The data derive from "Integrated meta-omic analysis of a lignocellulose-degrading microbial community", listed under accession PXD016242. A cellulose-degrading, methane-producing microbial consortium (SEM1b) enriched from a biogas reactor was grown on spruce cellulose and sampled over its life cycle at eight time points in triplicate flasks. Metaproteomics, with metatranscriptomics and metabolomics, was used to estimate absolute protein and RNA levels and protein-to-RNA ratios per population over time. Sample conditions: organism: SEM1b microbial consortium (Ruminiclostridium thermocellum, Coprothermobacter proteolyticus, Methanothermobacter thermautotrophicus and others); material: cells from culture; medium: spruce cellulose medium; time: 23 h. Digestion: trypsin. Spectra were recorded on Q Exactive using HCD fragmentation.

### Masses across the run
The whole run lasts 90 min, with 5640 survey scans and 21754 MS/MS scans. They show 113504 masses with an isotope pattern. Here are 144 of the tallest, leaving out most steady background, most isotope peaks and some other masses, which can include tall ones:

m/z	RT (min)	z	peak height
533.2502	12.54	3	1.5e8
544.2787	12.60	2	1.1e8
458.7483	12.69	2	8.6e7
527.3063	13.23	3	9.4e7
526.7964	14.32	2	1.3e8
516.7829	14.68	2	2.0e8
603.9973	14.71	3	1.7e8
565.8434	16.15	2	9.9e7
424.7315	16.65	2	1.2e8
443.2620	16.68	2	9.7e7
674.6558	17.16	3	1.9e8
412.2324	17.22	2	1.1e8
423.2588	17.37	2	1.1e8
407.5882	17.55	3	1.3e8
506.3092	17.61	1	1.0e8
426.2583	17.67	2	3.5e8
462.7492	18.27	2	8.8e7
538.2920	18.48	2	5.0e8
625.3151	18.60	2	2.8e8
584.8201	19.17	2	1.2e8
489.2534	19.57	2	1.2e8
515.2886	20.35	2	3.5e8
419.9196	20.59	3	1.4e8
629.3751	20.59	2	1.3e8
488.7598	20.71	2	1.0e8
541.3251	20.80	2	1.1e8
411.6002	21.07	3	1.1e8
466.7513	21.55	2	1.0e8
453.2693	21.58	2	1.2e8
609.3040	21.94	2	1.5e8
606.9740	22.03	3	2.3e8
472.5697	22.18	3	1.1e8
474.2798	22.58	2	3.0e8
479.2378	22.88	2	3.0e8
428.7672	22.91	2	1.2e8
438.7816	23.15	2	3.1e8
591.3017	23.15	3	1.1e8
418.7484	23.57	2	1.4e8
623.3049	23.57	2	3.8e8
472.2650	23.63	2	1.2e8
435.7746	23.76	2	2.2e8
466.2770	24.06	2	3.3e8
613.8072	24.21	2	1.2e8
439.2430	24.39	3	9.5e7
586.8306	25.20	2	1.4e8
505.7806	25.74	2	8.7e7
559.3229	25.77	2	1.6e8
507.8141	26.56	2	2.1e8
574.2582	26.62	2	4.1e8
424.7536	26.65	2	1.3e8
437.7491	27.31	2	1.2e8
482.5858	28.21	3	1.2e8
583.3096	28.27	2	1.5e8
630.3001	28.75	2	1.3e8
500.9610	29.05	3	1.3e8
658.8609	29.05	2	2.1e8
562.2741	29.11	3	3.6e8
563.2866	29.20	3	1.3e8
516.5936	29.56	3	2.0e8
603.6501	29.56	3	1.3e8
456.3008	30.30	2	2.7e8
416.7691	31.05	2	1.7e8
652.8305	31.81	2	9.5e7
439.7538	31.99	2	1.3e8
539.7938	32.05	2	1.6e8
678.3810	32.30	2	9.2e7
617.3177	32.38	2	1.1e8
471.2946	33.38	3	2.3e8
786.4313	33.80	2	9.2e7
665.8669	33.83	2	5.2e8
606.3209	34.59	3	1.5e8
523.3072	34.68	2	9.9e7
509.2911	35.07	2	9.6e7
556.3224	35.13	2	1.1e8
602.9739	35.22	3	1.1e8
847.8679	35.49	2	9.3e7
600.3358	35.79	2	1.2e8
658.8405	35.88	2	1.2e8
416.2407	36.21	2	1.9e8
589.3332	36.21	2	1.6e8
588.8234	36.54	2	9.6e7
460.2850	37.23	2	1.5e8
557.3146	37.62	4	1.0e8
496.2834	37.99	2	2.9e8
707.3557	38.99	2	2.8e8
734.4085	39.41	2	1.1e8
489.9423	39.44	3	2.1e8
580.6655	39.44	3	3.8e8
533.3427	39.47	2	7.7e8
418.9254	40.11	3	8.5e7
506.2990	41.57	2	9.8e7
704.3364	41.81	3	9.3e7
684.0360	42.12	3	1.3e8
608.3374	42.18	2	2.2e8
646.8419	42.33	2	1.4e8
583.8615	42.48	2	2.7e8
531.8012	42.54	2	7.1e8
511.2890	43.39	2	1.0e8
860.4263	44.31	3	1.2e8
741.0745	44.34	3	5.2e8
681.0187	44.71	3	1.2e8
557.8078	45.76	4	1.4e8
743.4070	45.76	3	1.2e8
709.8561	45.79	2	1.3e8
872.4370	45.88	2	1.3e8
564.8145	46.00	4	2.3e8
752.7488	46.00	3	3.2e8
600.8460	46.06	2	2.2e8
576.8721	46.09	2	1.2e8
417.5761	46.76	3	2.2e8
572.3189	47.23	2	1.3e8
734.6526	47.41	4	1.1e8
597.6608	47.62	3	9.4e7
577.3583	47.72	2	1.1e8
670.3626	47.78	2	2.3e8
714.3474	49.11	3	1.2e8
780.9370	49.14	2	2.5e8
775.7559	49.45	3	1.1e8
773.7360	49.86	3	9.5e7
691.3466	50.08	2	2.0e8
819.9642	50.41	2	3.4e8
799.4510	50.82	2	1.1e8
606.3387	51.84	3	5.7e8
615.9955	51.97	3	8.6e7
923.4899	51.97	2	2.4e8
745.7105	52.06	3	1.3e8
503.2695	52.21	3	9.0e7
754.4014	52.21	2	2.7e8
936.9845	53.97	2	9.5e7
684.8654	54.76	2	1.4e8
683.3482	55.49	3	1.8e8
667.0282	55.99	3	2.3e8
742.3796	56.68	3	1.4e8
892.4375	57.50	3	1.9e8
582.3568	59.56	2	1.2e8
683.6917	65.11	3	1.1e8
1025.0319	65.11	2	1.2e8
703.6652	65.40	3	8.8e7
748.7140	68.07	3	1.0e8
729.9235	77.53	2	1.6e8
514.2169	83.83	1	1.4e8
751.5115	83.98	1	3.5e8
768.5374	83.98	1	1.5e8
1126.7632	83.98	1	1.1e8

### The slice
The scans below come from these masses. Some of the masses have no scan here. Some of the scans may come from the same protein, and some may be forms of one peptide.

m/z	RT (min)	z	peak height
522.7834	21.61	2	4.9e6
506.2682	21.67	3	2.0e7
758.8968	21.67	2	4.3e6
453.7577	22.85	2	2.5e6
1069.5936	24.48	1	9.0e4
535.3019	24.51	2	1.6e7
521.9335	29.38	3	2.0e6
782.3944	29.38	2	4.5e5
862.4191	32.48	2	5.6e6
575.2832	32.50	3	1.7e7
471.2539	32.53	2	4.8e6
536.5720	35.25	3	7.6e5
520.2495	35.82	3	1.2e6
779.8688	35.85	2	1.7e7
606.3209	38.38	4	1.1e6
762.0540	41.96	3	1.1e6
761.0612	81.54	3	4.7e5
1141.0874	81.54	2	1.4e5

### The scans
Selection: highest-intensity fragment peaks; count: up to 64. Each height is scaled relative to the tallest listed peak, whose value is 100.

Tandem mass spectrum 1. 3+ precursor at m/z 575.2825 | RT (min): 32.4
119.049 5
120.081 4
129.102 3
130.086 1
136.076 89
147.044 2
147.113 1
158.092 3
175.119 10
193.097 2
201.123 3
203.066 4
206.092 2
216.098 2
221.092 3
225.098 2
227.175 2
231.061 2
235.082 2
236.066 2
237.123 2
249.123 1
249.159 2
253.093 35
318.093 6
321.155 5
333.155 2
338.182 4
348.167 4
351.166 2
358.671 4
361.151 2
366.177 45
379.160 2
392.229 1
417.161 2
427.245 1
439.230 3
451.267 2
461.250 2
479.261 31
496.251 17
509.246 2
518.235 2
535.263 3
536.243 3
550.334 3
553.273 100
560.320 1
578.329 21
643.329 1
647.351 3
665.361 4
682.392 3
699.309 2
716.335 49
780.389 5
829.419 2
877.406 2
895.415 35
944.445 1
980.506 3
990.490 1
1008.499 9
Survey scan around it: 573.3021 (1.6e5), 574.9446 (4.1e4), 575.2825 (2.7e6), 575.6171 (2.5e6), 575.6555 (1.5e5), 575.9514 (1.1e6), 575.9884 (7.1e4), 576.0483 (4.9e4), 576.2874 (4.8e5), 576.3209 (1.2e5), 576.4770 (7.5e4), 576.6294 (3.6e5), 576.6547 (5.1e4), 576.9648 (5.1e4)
Peptide: DHIIVSDDLYGGTYR
Conf.: very high
Protein: Cys/Met metabolism pyridoxal-phosphate-dependent protein (Cthe_2799, A3DJ69, Acetivibrio thermocellus)
Peak annotations: 175.119 -> y1, 338.182 -> y2, 439.230 -> y3, 496.251 -> y4, 553.273 -> y5, 716.335 -> y6, 358.671 -> y6^2+, 829.419 -> y7, 944.445 -> y8, 253.093 -> b2, 366.177 -> b3, 479.261 -> b4, 578.329 -> b5, 665.361 -> b6, 780.389 -> b7, 895.415 -> b8, 1008.499 -> b9, 158.092 -> y1-17, 321.155 -> y2-17, 535.263 -> y5-18, 536.243 -> y5-17, 699.309 -> y6-17, 235.082 -> b2-18, 348.167 -> b3-18, 461.250 -> b4-18, 560.320 -> b5-18, 647.351 -> b6-18, 877.406 -> b8-18, 990.490 -> b9-18, 225.098 -> a2, 451.267 -> a4, 550.334 -> a5, 980.506 -> a9, 193.097 -> internal YG-28, 203.066 -> internal SD, 216.098 -> internal GGT, 221.092 -> internal YG, 227.175 -> internal II, 231.061 -> internal DD, 318.093 -> internal SDD, 379.160 -> internal YGGT, 417.161 -> internal VSDD, 136.076 -> immonium Y

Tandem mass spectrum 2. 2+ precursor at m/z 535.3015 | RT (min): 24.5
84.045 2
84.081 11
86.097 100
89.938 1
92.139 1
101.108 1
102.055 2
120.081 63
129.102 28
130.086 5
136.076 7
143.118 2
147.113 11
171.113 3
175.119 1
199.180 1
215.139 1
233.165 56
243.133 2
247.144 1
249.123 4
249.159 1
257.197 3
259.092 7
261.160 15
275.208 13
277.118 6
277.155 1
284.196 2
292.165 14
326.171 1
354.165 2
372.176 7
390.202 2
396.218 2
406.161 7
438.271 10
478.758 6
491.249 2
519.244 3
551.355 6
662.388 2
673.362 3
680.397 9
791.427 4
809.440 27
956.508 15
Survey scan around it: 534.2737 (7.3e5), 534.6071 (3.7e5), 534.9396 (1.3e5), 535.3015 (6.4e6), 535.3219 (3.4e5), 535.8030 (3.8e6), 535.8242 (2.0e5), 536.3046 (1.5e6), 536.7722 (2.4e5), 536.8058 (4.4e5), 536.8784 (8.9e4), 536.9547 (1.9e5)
Peptide: LFEEIYKK
Conf.: very high
Protein: Cys/Met metabolism pyridoxal-phosphate-dependent protein (Cthe_2799, A3DJ69, Acetivibrio thermocellus)
Peak annotations: 147.113 -> y1, 275.208 -> y2, 438.271 -> y3, 551.355 -> y4, 680.397 -> y5, 809.440 -> y6, 956.508 -> y7, 478.758 -> y7^2+, 261.160 -> b2, 390.202 -> b3, 519.244 -> b4, 129.102 -> y1-18, 130.086 -> y1-17, 257.197 -> y2-18, 662.388 -> y5-18, 791.427 -> y6-18, 396.218 -> y6-18^2+, 233.165 -> a2, 491.249 -> a4, 215.139 -> internal EI-28, 243.133 -> internal EI, 249.123 -> internal FE-28, 249.159 -> internal IY-28, 259.092 -> internal EE, 277.118 -> internal FE, 277.155 -> internal IY, 292.165 -> internal YK, 354.165 -> internal EEI-18, 372.176 -> internal EEI, 406.161 -> internal FEE, 84.045 -> immonium E-18, 84.081 -> immonium K-17, 86.097 -> immonium L/I, 101.108 -> immonium K, 102.055 -> immonium E, 120.081 -> immonium F, 136.076 -> immonium Y

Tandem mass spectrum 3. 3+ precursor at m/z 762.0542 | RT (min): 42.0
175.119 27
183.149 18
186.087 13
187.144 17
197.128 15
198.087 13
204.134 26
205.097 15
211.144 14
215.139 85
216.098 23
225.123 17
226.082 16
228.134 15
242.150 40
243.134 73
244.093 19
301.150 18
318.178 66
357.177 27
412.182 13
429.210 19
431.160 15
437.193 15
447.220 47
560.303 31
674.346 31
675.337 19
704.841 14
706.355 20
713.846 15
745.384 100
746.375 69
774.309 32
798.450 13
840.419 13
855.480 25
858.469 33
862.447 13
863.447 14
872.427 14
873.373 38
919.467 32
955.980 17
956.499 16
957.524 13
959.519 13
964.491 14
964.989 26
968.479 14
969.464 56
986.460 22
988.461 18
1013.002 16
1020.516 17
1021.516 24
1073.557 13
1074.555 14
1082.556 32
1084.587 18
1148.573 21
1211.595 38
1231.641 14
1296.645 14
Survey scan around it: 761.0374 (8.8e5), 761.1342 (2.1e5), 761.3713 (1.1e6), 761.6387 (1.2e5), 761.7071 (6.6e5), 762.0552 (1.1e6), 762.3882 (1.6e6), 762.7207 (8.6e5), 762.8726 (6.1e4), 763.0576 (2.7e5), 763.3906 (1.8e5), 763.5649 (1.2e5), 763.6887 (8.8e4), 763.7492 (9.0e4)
Peptide: LQ(deam)NPTREELENTIANIENGK
Conf.: low
Other possibilities: LQN(deam)PTREELENTIANIENGK, low
Same sequence; the site is what is uncertain.
Protein: Cys/Met metabolism pyridoxal-phosphate-dependent protein (Cthe_2799, A3DJ69, Acetivibrio thermocellus)
Peak annotations under the best match: 204.134 -> y2, 318.178 -> y3, 447.220 -> y4, 560.303 -> y5, 674.346 -> y6, 745.384 -> y7, 858.469 -> y8, 959.519 -> y9, 1073.557 -> y10, 964.491 -> y17^2+, 1021.516 -> y18^2+, 243.134 -> b2, 357.177 -> b3, 840.419 -> b7, 969.464 -> b8, 1082.556 -> b9, 1211.595 -> b10, 713.846 -> b12^2+, 919.467 -> b16^2+, 301.150 -> y3-17, 429.210 -> y4-18, 955.980 -> y17-17^2+, 1013.002 -> y18-17^2+, 225.123 -> b2-18, 704.841 -> b12-18^2+, 215.139 -> a2, 186.087 -> internal AN, 198.087 -> internal NT-18, 216.098 -> internal NT, 228.134 -> internal NI, 244.093 -> internal Q(deam)N, 964.989 -> y17^2+ M+1, 1074.555 -> y10 M+1

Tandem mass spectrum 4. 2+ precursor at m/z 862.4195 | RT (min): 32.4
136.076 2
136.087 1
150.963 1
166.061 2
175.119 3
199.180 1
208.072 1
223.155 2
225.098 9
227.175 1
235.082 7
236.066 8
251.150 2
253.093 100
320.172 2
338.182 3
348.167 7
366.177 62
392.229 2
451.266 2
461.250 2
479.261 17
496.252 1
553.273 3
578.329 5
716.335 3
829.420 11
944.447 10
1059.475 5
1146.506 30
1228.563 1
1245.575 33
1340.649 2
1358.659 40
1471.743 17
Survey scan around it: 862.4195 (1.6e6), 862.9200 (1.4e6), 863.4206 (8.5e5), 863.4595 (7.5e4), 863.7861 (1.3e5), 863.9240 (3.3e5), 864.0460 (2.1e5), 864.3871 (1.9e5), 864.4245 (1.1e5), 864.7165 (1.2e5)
Same neutral mass as scan 1, in a different charge state and at about the same time. Recurring here: scan 1's b5, y1, y2, y4, y5, y6, y7 and y8.
Peptide: DHIIVSDDLYGGTYR
Conf.: very high
Protein: Cys/Met metabolism pyridoxal-phosphate-dependent protein (Cthe_2799, A3DJ69, Acetivibrio thermocellus)
Peak annotations: 175.119 -> y1, 338.182 -> y2, 496.252 -> y4, 553.273 -> y5, 716.335 -> y6, 829.420 -> y7, 944.447 -> y8, 1059.475 -> y9, 1146.506 -> y10, 1245.575 -> y11, 1358.659 -> y12, 1471.743 -> y13, 253.093 -> b2, 366.177 -> b3, 479.261 -> b4, 578.329 -> b5, 320.172 -> y2-18, 1340.649 -> y12-18, 235.082 -> b2-18, 348.167 -> b3-18, 461.250 -> b4-18, 225.098 -> a2, 451.266 -> a4, 199.180 -> internal II-28, 223.155 -> internal HI-28, 227.175 -> internal II, 251.150 -> internal HI, 136.076 -> immonium Y

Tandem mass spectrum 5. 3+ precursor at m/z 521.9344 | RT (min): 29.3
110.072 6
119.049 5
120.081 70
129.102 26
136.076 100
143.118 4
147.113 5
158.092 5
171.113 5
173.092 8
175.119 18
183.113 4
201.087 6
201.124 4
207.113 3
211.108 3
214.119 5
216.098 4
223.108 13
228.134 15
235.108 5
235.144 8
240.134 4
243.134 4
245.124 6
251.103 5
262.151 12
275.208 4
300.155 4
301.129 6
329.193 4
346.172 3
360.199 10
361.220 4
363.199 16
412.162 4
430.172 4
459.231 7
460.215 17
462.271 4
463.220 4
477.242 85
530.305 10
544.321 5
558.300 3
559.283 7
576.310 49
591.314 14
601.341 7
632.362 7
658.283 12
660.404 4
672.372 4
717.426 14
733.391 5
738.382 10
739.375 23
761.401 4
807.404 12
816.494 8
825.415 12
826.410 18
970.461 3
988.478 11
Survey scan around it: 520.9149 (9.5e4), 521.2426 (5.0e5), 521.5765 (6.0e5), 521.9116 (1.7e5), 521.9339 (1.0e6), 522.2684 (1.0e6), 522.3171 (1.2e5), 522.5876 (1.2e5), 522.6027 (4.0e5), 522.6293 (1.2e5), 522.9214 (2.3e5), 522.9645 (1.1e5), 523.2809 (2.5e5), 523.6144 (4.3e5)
Peptide: KYGLEFSYVNTSR
Conf.: very high
Protein: Cys/Met metabolism pyridoxal-phosphate-dependent protein (Cthe_2799, A3DJ69, Acetivibrio thermocellus)
Peak annotations: 175.119 -> y1, 262.151 -> y2, 363.199 -> y3, 477.242 -> y4, 576.310 -> y5, 739.375 -> y6, 826.410 -> y7, 462.271 -> b4, 591.314 -> b5, 738.382 -> b6, 825.415 -> b7, 988.478 -> b8, 158.092 -> y1-17, 245.124 -> y2-17, 346.172 -> y3-17, 459.231 -> y4-18, 460.215 -> y4-17, 558.300 -> y5-18, 559.283 -> y5-17, 807.404 -> b7-18, 970.461 -> b8-18, 143.118 -> internal GL-28, 171.113 -> internal GL, 207.113 -> internal FS-28, 214.119 -> internal VN, 216.098 -> internal NT, 223.108 -> internal SY-28, 235.108 -> internal FS, 243.134 -> internal LE, 251.103 -> internal SY, 300.155 -> internal GLE, 463.220 -> internal YGLE, 120.081 -> immonium F, 136.076 -> immonium Y

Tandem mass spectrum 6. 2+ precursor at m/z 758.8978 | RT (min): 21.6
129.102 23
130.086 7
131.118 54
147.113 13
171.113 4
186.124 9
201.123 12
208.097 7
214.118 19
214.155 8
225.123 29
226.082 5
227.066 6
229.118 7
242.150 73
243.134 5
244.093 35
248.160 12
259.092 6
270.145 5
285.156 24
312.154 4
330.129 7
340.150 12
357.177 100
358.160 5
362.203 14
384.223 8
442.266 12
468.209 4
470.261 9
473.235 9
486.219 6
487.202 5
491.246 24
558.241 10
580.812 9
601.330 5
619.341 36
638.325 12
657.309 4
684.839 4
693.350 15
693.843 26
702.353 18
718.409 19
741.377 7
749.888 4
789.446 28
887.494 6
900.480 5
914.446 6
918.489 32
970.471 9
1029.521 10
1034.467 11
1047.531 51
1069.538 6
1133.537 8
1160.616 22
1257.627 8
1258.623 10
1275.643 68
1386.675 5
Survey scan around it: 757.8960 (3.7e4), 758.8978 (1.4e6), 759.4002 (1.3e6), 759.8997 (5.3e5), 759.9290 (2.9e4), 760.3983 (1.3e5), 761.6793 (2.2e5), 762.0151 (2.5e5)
Peptide: IQDIEEAVKENTK
Conf.: very high
Protein: Cys/Met metabolism pyridoxal-phosphate-dependent protein (Cthe_2799, A3DJ69, Acetivibrio thermocellus)
Peak annotations: 147.113 -> y1, 248.160 -> y2, 362.203 -> y3, 491.246 -> y4, 619.341 -> y5, 718.409 -> y6, 789.446 -> y7, 918.489 -> y8, 1047.531 -> y9, 1160.616 -> y10, 580.812 -> y10^2+, 1275.643 -> y11, 638.325 -> y11^2+, 702.353 -> y12^2+, 242.150 -> b2, 357.177 -> b3, 470.261 -> b4, 129.102 -> y1-18, 130.086 -> y1-17, 473.235 -> y4-18, 601.330 -> y5-18, 900.480 -> y8-18, 1029.521 -> y9-18, 1257.627 -> y11-18, 1258.623 -> y11-17, 1386.675 -> y12-17, 693.350 -> y12-18^2+, 693.843 -> y12-17^2+, 225.123 -> b2-17, 340.150 -> b3-17, 214.155 -> a2, 442.266 -> a4, 749.888 -> parent-18^2+, 171.113 -> internal AV, 201.123 -> internal DI-28, 229.118 -> internal DI, 243.134 -> internal IE, 244.093 -> internal QD, 259.092 -> internal EE, 330.129 -> internal EEA, 358.160 -> internal DIE, 486.219 -> internal QDIE, 487.202 -> internal DIEE
Probably co-isolated: NVAVVGGGNVAM(ox)DAAR/2 at m/z 758.88, with 214.118 -> b2, 285.156 -> b3, 384.223 -> b4, 1034.467 -> y11, 1133.537 -> y12

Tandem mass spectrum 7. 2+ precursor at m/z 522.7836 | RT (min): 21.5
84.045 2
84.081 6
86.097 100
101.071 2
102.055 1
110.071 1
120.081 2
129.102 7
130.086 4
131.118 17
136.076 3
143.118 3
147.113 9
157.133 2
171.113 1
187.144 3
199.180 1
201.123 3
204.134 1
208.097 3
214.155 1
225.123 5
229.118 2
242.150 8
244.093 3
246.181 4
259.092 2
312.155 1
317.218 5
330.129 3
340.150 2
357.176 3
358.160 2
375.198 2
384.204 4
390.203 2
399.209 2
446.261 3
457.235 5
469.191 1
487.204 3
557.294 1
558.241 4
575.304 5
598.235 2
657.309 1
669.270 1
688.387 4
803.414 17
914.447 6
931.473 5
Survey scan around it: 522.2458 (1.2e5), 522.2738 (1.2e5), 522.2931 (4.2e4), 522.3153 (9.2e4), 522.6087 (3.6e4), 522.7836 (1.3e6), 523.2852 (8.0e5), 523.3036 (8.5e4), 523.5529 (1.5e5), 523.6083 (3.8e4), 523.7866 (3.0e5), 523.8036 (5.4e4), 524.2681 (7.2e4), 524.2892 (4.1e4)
Against scan 6, the neutral mass is about 472.23 Da lighter. The peaks in common include that scan's b2, b3 and y1. Moved by the same mass: that scan's y6 to 246.181 (y2 here), y7 to 317.218 (y3 here), y8 to 446.261 (y4 here), y9 to 575.304 (y5 here), y10 to 688.387 (y6 here).
Peptide: IQDIEEAVK
Conf.: very high
Protein: Cys/Met metabolism pyridoxal-phosphate-dependent protein (Cthe_2799, A3DJ69, Acetivibrio thermocellus)
Peak annotations: 147.113 -> y1, 246.181 -> y2, 317.218 -> y3, 446.261 -> y4, 575.304 -> y5, 688.387 -> y6, 803.414 -> y7, 931.473 -> y8, 242.150 -> b2, 357.176 -> b3, 129.102 -> y1-18, 130.086 -> y1-17, 557.294 -> y5-18, 914.447 -> y8-17, 457.235 -> y8-18^2+, 225.123 -> b2-17, 340.150 -> b3-17, 214.155 -> a2, 143.118 -> internal AV-28, 171.113 -> internal AV, 201.123 -> internal DI-28, 229.118 -> internal DI, 244.093 -> internal QD, 259.092 -> internal EE, 330.129 -> internal EEA, 358.160 -> internal DIE, 487.204 -> internal DIEE, 84.045 -> immonium E-18, 84.081 -> immonium K-17, 86.097 -> immonium L/I, 101.071 -> immonium Q, 102.055 -> immonium E

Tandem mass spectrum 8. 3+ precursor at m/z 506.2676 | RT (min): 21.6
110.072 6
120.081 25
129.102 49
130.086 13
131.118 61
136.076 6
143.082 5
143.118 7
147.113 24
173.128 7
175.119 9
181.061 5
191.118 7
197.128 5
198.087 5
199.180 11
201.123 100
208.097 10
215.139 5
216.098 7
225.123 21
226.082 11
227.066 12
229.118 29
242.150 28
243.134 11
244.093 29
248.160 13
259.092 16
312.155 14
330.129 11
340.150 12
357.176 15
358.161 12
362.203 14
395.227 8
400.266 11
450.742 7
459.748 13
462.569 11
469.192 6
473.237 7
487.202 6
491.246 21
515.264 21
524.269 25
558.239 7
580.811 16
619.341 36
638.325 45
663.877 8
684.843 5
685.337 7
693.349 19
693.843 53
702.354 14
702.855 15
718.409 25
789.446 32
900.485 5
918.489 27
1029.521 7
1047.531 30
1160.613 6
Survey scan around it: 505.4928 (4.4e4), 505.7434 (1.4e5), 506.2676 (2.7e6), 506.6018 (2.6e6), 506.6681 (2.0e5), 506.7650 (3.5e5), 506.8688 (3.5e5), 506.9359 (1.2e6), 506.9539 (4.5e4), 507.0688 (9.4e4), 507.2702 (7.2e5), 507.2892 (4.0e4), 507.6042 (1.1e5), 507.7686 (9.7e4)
Same neutral mass as scan 6, at another charge and at about the same time. Shared peaks include scan 6's y6, y7, y8, y9, y10, y10^2+, y11^2+ and y12^2+.
Peptide: IQDIEEAVKENTK
Conf.: very high
Protein: Cys/Met metabolism pyridoxal-phosphate-dependent protein (Cthe_2799, A3DJ69, Acetivibrio thermocellus)
Peak annotations: 147.113 -> y1, 248.160 -> y2, 362.203 -> y3, 491.246 -> y4, 619.341 -> y5, 718.409 -> y6, 789.446 -> y7, 395.227 -> y7^2+, 918.489 -> y8, 459.748 -> y8^2+, 1047.531 -> y9, 524.269 -> y9^2+, 1160.613 -> y10, 580.811 -> y10^2+, 638.325 -> y11^2+, 702.354 -> y12^2+, 242.150 -> b2, 357.176 -> b3, 129.102 -> y1-18, 130.086 -> y1-17, 473.237 -> y4-18, 900.485 -> y8-18, 450.742 -> y8-18^2+, 1029.521 -> y9-18, 515.264 -> y9-18^2+, 693.349 -> y12-18^2+, 693.843 -> y12-17^2+, 225.123 -> b2-17, 340.150 -> b3-17, 198.087 -> internal NT-18, 201.123 -> internal DI-28, 215.139 -> internal IE-28, 216.098 -> internal NT, 229.118 -> internal DI, 243.134 -> internal IE, 244.093 -> internal QD, 259.092 -> internal EE, 330.129 -> internal EEA, 358.161 -> internal DIE, 487.202 -> internal DIEE, 702.855 -> y12^2+ M+1

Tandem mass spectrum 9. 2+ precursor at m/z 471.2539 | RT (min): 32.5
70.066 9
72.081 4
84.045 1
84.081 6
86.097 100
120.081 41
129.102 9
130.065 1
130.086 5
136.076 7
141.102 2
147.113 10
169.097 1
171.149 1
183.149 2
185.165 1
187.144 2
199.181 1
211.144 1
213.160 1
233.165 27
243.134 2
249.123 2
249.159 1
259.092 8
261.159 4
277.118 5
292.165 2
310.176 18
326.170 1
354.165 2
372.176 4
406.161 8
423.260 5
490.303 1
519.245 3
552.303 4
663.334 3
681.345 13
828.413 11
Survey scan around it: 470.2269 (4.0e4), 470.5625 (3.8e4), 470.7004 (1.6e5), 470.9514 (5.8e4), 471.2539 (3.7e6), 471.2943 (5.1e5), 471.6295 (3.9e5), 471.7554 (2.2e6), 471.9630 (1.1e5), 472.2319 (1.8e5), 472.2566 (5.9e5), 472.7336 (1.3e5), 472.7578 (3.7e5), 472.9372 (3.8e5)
Compared with scan 2, this peptide measures about 128.10 Da lighter. The peaks in common include scan 2's b2, b4 and y1. Shifted by that mass: that scan's y3 to 310.176 (y2 here), y4 to 423.260 (y3 here), y5 to 552.303 (y4 here), y6 to 681.345 (y5 here), y7 to 828.413 (y6 here).
Peptide: LFEEIYK
Conf.: very high
Protein: Cys/Met metabolism pyridoxal-phosphate-dependent protein (Cthe_2799, A3DJ69, Acetivibrio thermocellus)
Peak annotations: 147.113 -> y1, 310.176 -> y2, 423.260 -> y3, 552.303 -> y4, 681.345 -> y5, 828.413 -> y6, 261.159 -> b2, 519.245 -> b4, 129.102 -> y1-18, 130.086 -> y1-17, 292.165 -> y2-18, 663.334 -> y5-18, 233.165 -> a2, 243.134 -> internal EI, 249.123 -> internal FE-28, 259.092 -> internal EE, 277.118 -> internal FE, 354.165 -> internal EEI-18, 372.176 -> internal EEI, 406.161 -> internal FEE, 84.045 -> immonium E-18, 84.081 -> immonium K-17, 86.097 -> immonium L/I, 120.081 -> immonium F, 136.076 -> immonium Y

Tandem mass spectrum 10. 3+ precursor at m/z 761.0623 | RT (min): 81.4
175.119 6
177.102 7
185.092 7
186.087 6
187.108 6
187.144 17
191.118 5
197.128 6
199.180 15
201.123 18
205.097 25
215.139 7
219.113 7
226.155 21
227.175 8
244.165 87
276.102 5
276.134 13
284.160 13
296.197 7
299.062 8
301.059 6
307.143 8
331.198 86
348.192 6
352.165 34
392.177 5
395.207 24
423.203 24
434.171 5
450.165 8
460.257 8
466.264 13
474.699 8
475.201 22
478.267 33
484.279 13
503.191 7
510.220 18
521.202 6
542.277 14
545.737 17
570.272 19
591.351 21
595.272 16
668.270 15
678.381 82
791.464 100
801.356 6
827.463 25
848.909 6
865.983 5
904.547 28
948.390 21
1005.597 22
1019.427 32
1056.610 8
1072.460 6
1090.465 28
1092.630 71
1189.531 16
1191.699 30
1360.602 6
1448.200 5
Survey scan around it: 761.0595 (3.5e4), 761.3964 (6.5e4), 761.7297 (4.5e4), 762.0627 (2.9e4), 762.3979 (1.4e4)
Peptide: FGFAFSSGM(ox)AAVSTILSLFSPK
Conf.: very high
Protein: Cys/Met metabolism pyridoxal-phosphate-dependent protein (Cthe_2799, A3DJ69, Acetivibrio thermocellus)
Peak annotations: 244.165 -> y2, 331.198 -> y3, 478.267 -> y4, 591.351 -> y5, 678.381 -> y6, 791.464 -> y7, 904.547 -> y8, 1005.597 -> y9, 1092.630 -> y10, 1191.699 -> y11, 205.097 -> b2, 352.165 -> b3, 423.203 -> b4, 570.272 -> b5, 801.356 -> b8, 948.390 -> b9, 1019.427 -> b10, 1090.465 -> b11, 1189.531 -> b12, 226.155 -> y2-18, 460.257 -> y4-18, 1072.460 -> b11-18, 177.102 -> a2, 395.207 -> a4, 542.277 -> a5, 185.092 -> internal SP, 187.108 -> internal VS, 187.144 -> internal TI-28, 191.118 -> internal FA-28, 197.128 -> internal TI-18, 199.180 -> internal IL-28, 201.123 -> internal LS, 215.139 -> internal TI, 219.113 -> internal FA, 227.175 -> internal IL, 276.102 -> internal GM(ox)A, 276.134 -> internal GFA, 348.192 -> internal SLF

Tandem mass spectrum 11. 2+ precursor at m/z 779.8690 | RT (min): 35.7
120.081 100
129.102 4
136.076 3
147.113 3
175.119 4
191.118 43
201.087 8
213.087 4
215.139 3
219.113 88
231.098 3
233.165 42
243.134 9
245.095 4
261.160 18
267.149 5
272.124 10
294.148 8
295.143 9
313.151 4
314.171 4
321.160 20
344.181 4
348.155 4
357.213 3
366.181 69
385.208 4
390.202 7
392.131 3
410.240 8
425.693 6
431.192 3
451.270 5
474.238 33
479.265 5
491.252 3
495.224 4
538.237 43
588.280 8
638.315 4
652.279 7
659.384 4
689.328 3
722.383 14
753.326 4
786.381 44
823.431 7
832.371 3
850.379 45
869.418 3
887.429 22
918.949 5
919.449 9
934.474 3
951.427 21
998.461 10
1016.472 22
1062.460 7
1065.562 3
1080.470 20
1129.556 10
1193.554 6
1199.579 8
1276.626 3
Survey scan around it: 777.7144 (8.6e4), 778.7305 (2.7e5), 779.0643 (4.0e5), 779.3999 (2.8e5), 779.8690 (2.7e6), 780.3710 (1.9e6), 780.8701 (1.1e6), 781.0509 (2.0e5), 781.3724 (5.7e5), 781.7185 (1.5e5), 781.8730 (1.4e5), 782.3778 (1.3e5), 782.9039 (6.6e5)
Peptide: AFFIETPTNPM(ox)M(ox)K
Conf.: very high
Protein: Cys/Met metabolism pyridoxal-phosphate-dependent protein (Cthe_2799, A3DJ69, Acetivibrio thermocellus)
Peak annotations: 147.113 -> y1, 294.148 -> y2, 538.237 -> y4, 652.279 -> y5, 753.326 -> y6, 850.379 -> y7, 425.693 -> y7^2+, 951.427 -> y8, 1080.470 -> y9, 1193.554 -> y10, 219.113 -> b2, 366.181 -> b3, 479.265 -> b4, 129.102 -> y1-18, 474.238 -> y4-64, 689.328 -> y6-64, 786.381 -> y7-64, 832.371 -> y7-18, 887.429 -> y8-64, 1016.472 -> y9-64, 1062.460 -> y9-18, 1129.556 -> y10-64, 588.280 -> y10-18^2+, 1276.626 -> y11-64, 191.118 -> a2, 451.270 -> a4, 213.087 -> internal ET-18, 215.139 -> internal IE-28, 231.098 -> internal ET, 233.165 -> internal FI-28, 243.134 -> internal IE, 245.095 -> internal PM(ox), 261.160 -> internal FI, 267.149 -> internal FF-28, 295.143 -> internal FF, 313.151 -> internal PTN, 344.181 -> internal IET, 390.202 -> internal FIE, 392.131 -> internal PM(ox)M(ox), 491.252 -> internal FIET, 120.081 -> immonium F

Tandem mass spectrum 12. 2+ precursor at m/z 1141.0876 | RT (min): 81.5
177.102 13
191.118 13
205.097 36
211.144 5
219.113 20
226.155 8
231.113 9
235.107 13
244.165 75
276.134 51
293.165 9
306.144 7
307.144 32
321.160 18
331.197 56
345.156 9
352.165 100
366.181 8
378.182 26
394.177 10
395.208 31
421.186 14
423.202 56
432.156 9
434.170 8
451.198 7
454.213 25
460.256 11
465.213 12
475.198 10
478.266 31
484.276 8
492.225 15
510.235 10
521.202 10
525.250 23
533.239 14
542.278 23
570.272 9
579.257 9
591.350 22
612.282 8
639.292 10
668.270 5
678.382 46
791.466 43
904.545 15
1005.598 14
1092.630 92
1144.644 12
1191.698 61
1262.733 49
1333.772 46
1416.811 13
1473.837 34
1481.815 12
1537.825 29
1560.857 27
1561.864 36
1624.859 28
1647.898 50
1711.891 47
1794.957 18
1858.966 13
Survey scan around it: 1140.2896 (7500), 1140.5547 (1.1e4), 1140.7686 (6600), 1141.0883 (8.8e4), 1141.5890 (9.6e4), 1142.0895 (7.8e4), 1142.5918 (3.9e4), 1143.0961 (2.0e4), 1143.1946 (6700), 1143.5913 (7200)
The same neutral mass as scan 10, in a different charge state and at about the same time. The peaks in common include scan 10's y4, y5, y6, y7, y8, y9, y10 and y11.
Peptide: FGFAFSSGM(ox)AAVSTILSLFSPK
Conf.: very high
Protein: Cys/Met metabolism pyridoxal-phosphate-dependent protein (Cthe_2799, A3DJ69, Acetivibrio thermocellus)
Peak annotations: 244.165 -> y2, 331.197 -> y3, 478.266 -> y4, 591.350 -> y5, 678.382 -> y6, 791.466 -> y7, 904.545 -> y8, 1005.598 -> y9, 1092.630 -> y10, 1191.698 -> y11, 1262.733 -> y12, 1333.772 -> y13, 1537.825 -> y15, 1624.859 -> y16, 1711.891 -> y17, 1858.966 -> y18, 205.097 -> b2, 352.165 -> b3, 423.202 -> b4, 570.272 -> b5, 226.155 -> y2-18, 460.256 -> y4-18, 1416.811 -> y14-64, 1473.837 -> y15-64, 1560.857 -> y16-64, 1647.898 -> y17-64, 1794.957 -> y18-64, 639.292 -> b6-18, 177.102 -> a2, 395.208 -> a4, 542.278 -> a5, 191.118 -> internal FA-28, 219.113 -> internal FA, 235.107 -> internal FS, 276.134 -> internal GFA, 306.144 -> internal AFS, 366.181 -> internal FAF, 1561.864 -> y16-64 M+1

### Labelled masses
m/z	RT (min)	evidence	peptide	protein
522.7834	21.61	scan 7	IQDIEEAVK	Cys/Met metabolism pyridoxal-phosphate-dependent protein (A3DJ69)
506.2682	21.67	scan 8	IQDIEEAVKENTK	Cys/Met metabolism pyridoxal-phosphate-dependent protein (A3DJ69)
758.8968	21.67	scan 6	IQDIEEAVKENTK	Cys/Met metabolism pyridoxal-phosphate-dependent protein (A3DJ69)
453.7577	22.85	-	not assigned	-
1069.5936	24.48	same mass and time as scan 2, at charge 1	LFEEIYKK	Cys/Met metabolism pyridoxal-phosphate-dependent protein (A3DJ69)
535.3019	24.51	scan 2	LFEEIYKK	Cys/Met metabolism pyridoxal-phosphate-dependent protein (A3DJ69)
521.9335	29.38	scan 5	KYGLEFSYVNTSR	Cys/Met metabolism pyridoxal-phosphate-dependent protein (A3DJ69)
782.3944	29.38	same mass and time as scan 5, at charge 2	KYGLEFSYVNTSR	Cys/Met metabolism pyridoxal-phosphate-dependent protein (A3DJ69)
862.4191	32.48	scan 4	DHIIVSDDLYGGTYR	Cys/Met metabolism pyridoxal-phosphate-dependent protein (A3DJ69)
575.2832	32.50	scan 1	DHIIVSDDLYGGTYR	Cys/Met metabolism pyridoxal-phosphate-dependent protein (A3DJ69)
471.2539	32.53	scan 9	LFEEIYK	Cys/Met metabolism pyridoxal-phosphate-dependent protein (A3DJ69)
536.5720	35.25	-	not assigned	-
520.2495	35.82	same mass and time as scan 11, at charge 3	AFFIETPTNPM(ox)M(ox)K	Cys/Met metabolism pyridoxal-phosphate-dependent protein (A3DJ69)
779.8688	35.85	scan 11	AFFIETPTNPM(ox)M(ox)K	Cys/Met metabolism pyridoxal-phosphate-dependent protein (A3DJ69)
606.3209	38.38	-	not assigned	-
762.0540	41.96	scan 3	LQ(deam)NPTREELENTIANIENGK (site uncertain)	Cys/Met metabolism pyridoxal-phosphate-dependent protein (A3DJ69)
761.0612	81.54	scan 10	FGFAFSSGM(ox)AAVSTILSLFSPK	Cys/Met metabolism pyridoxal-phosphate-dependent protein (A3DJ69)
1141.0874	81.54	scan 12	FGFAFSSGM(ox)AAVSTILSLFSPK	Cys/Met metabolism pyridoxal-phosphate-dependent protein (A3DJ69)

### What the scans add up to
- Scans 1, 2, 3, 4, 5, 6, 7, 8, 9, 10, 11 and 12: 9 peptides of Cys/Met metabolism pyridoxal-phosphate-dependent protein (Cthe_2799, A3DJ69, Acetivibrio thermocellus). These scans cover residues 56-158 of its 386 residues.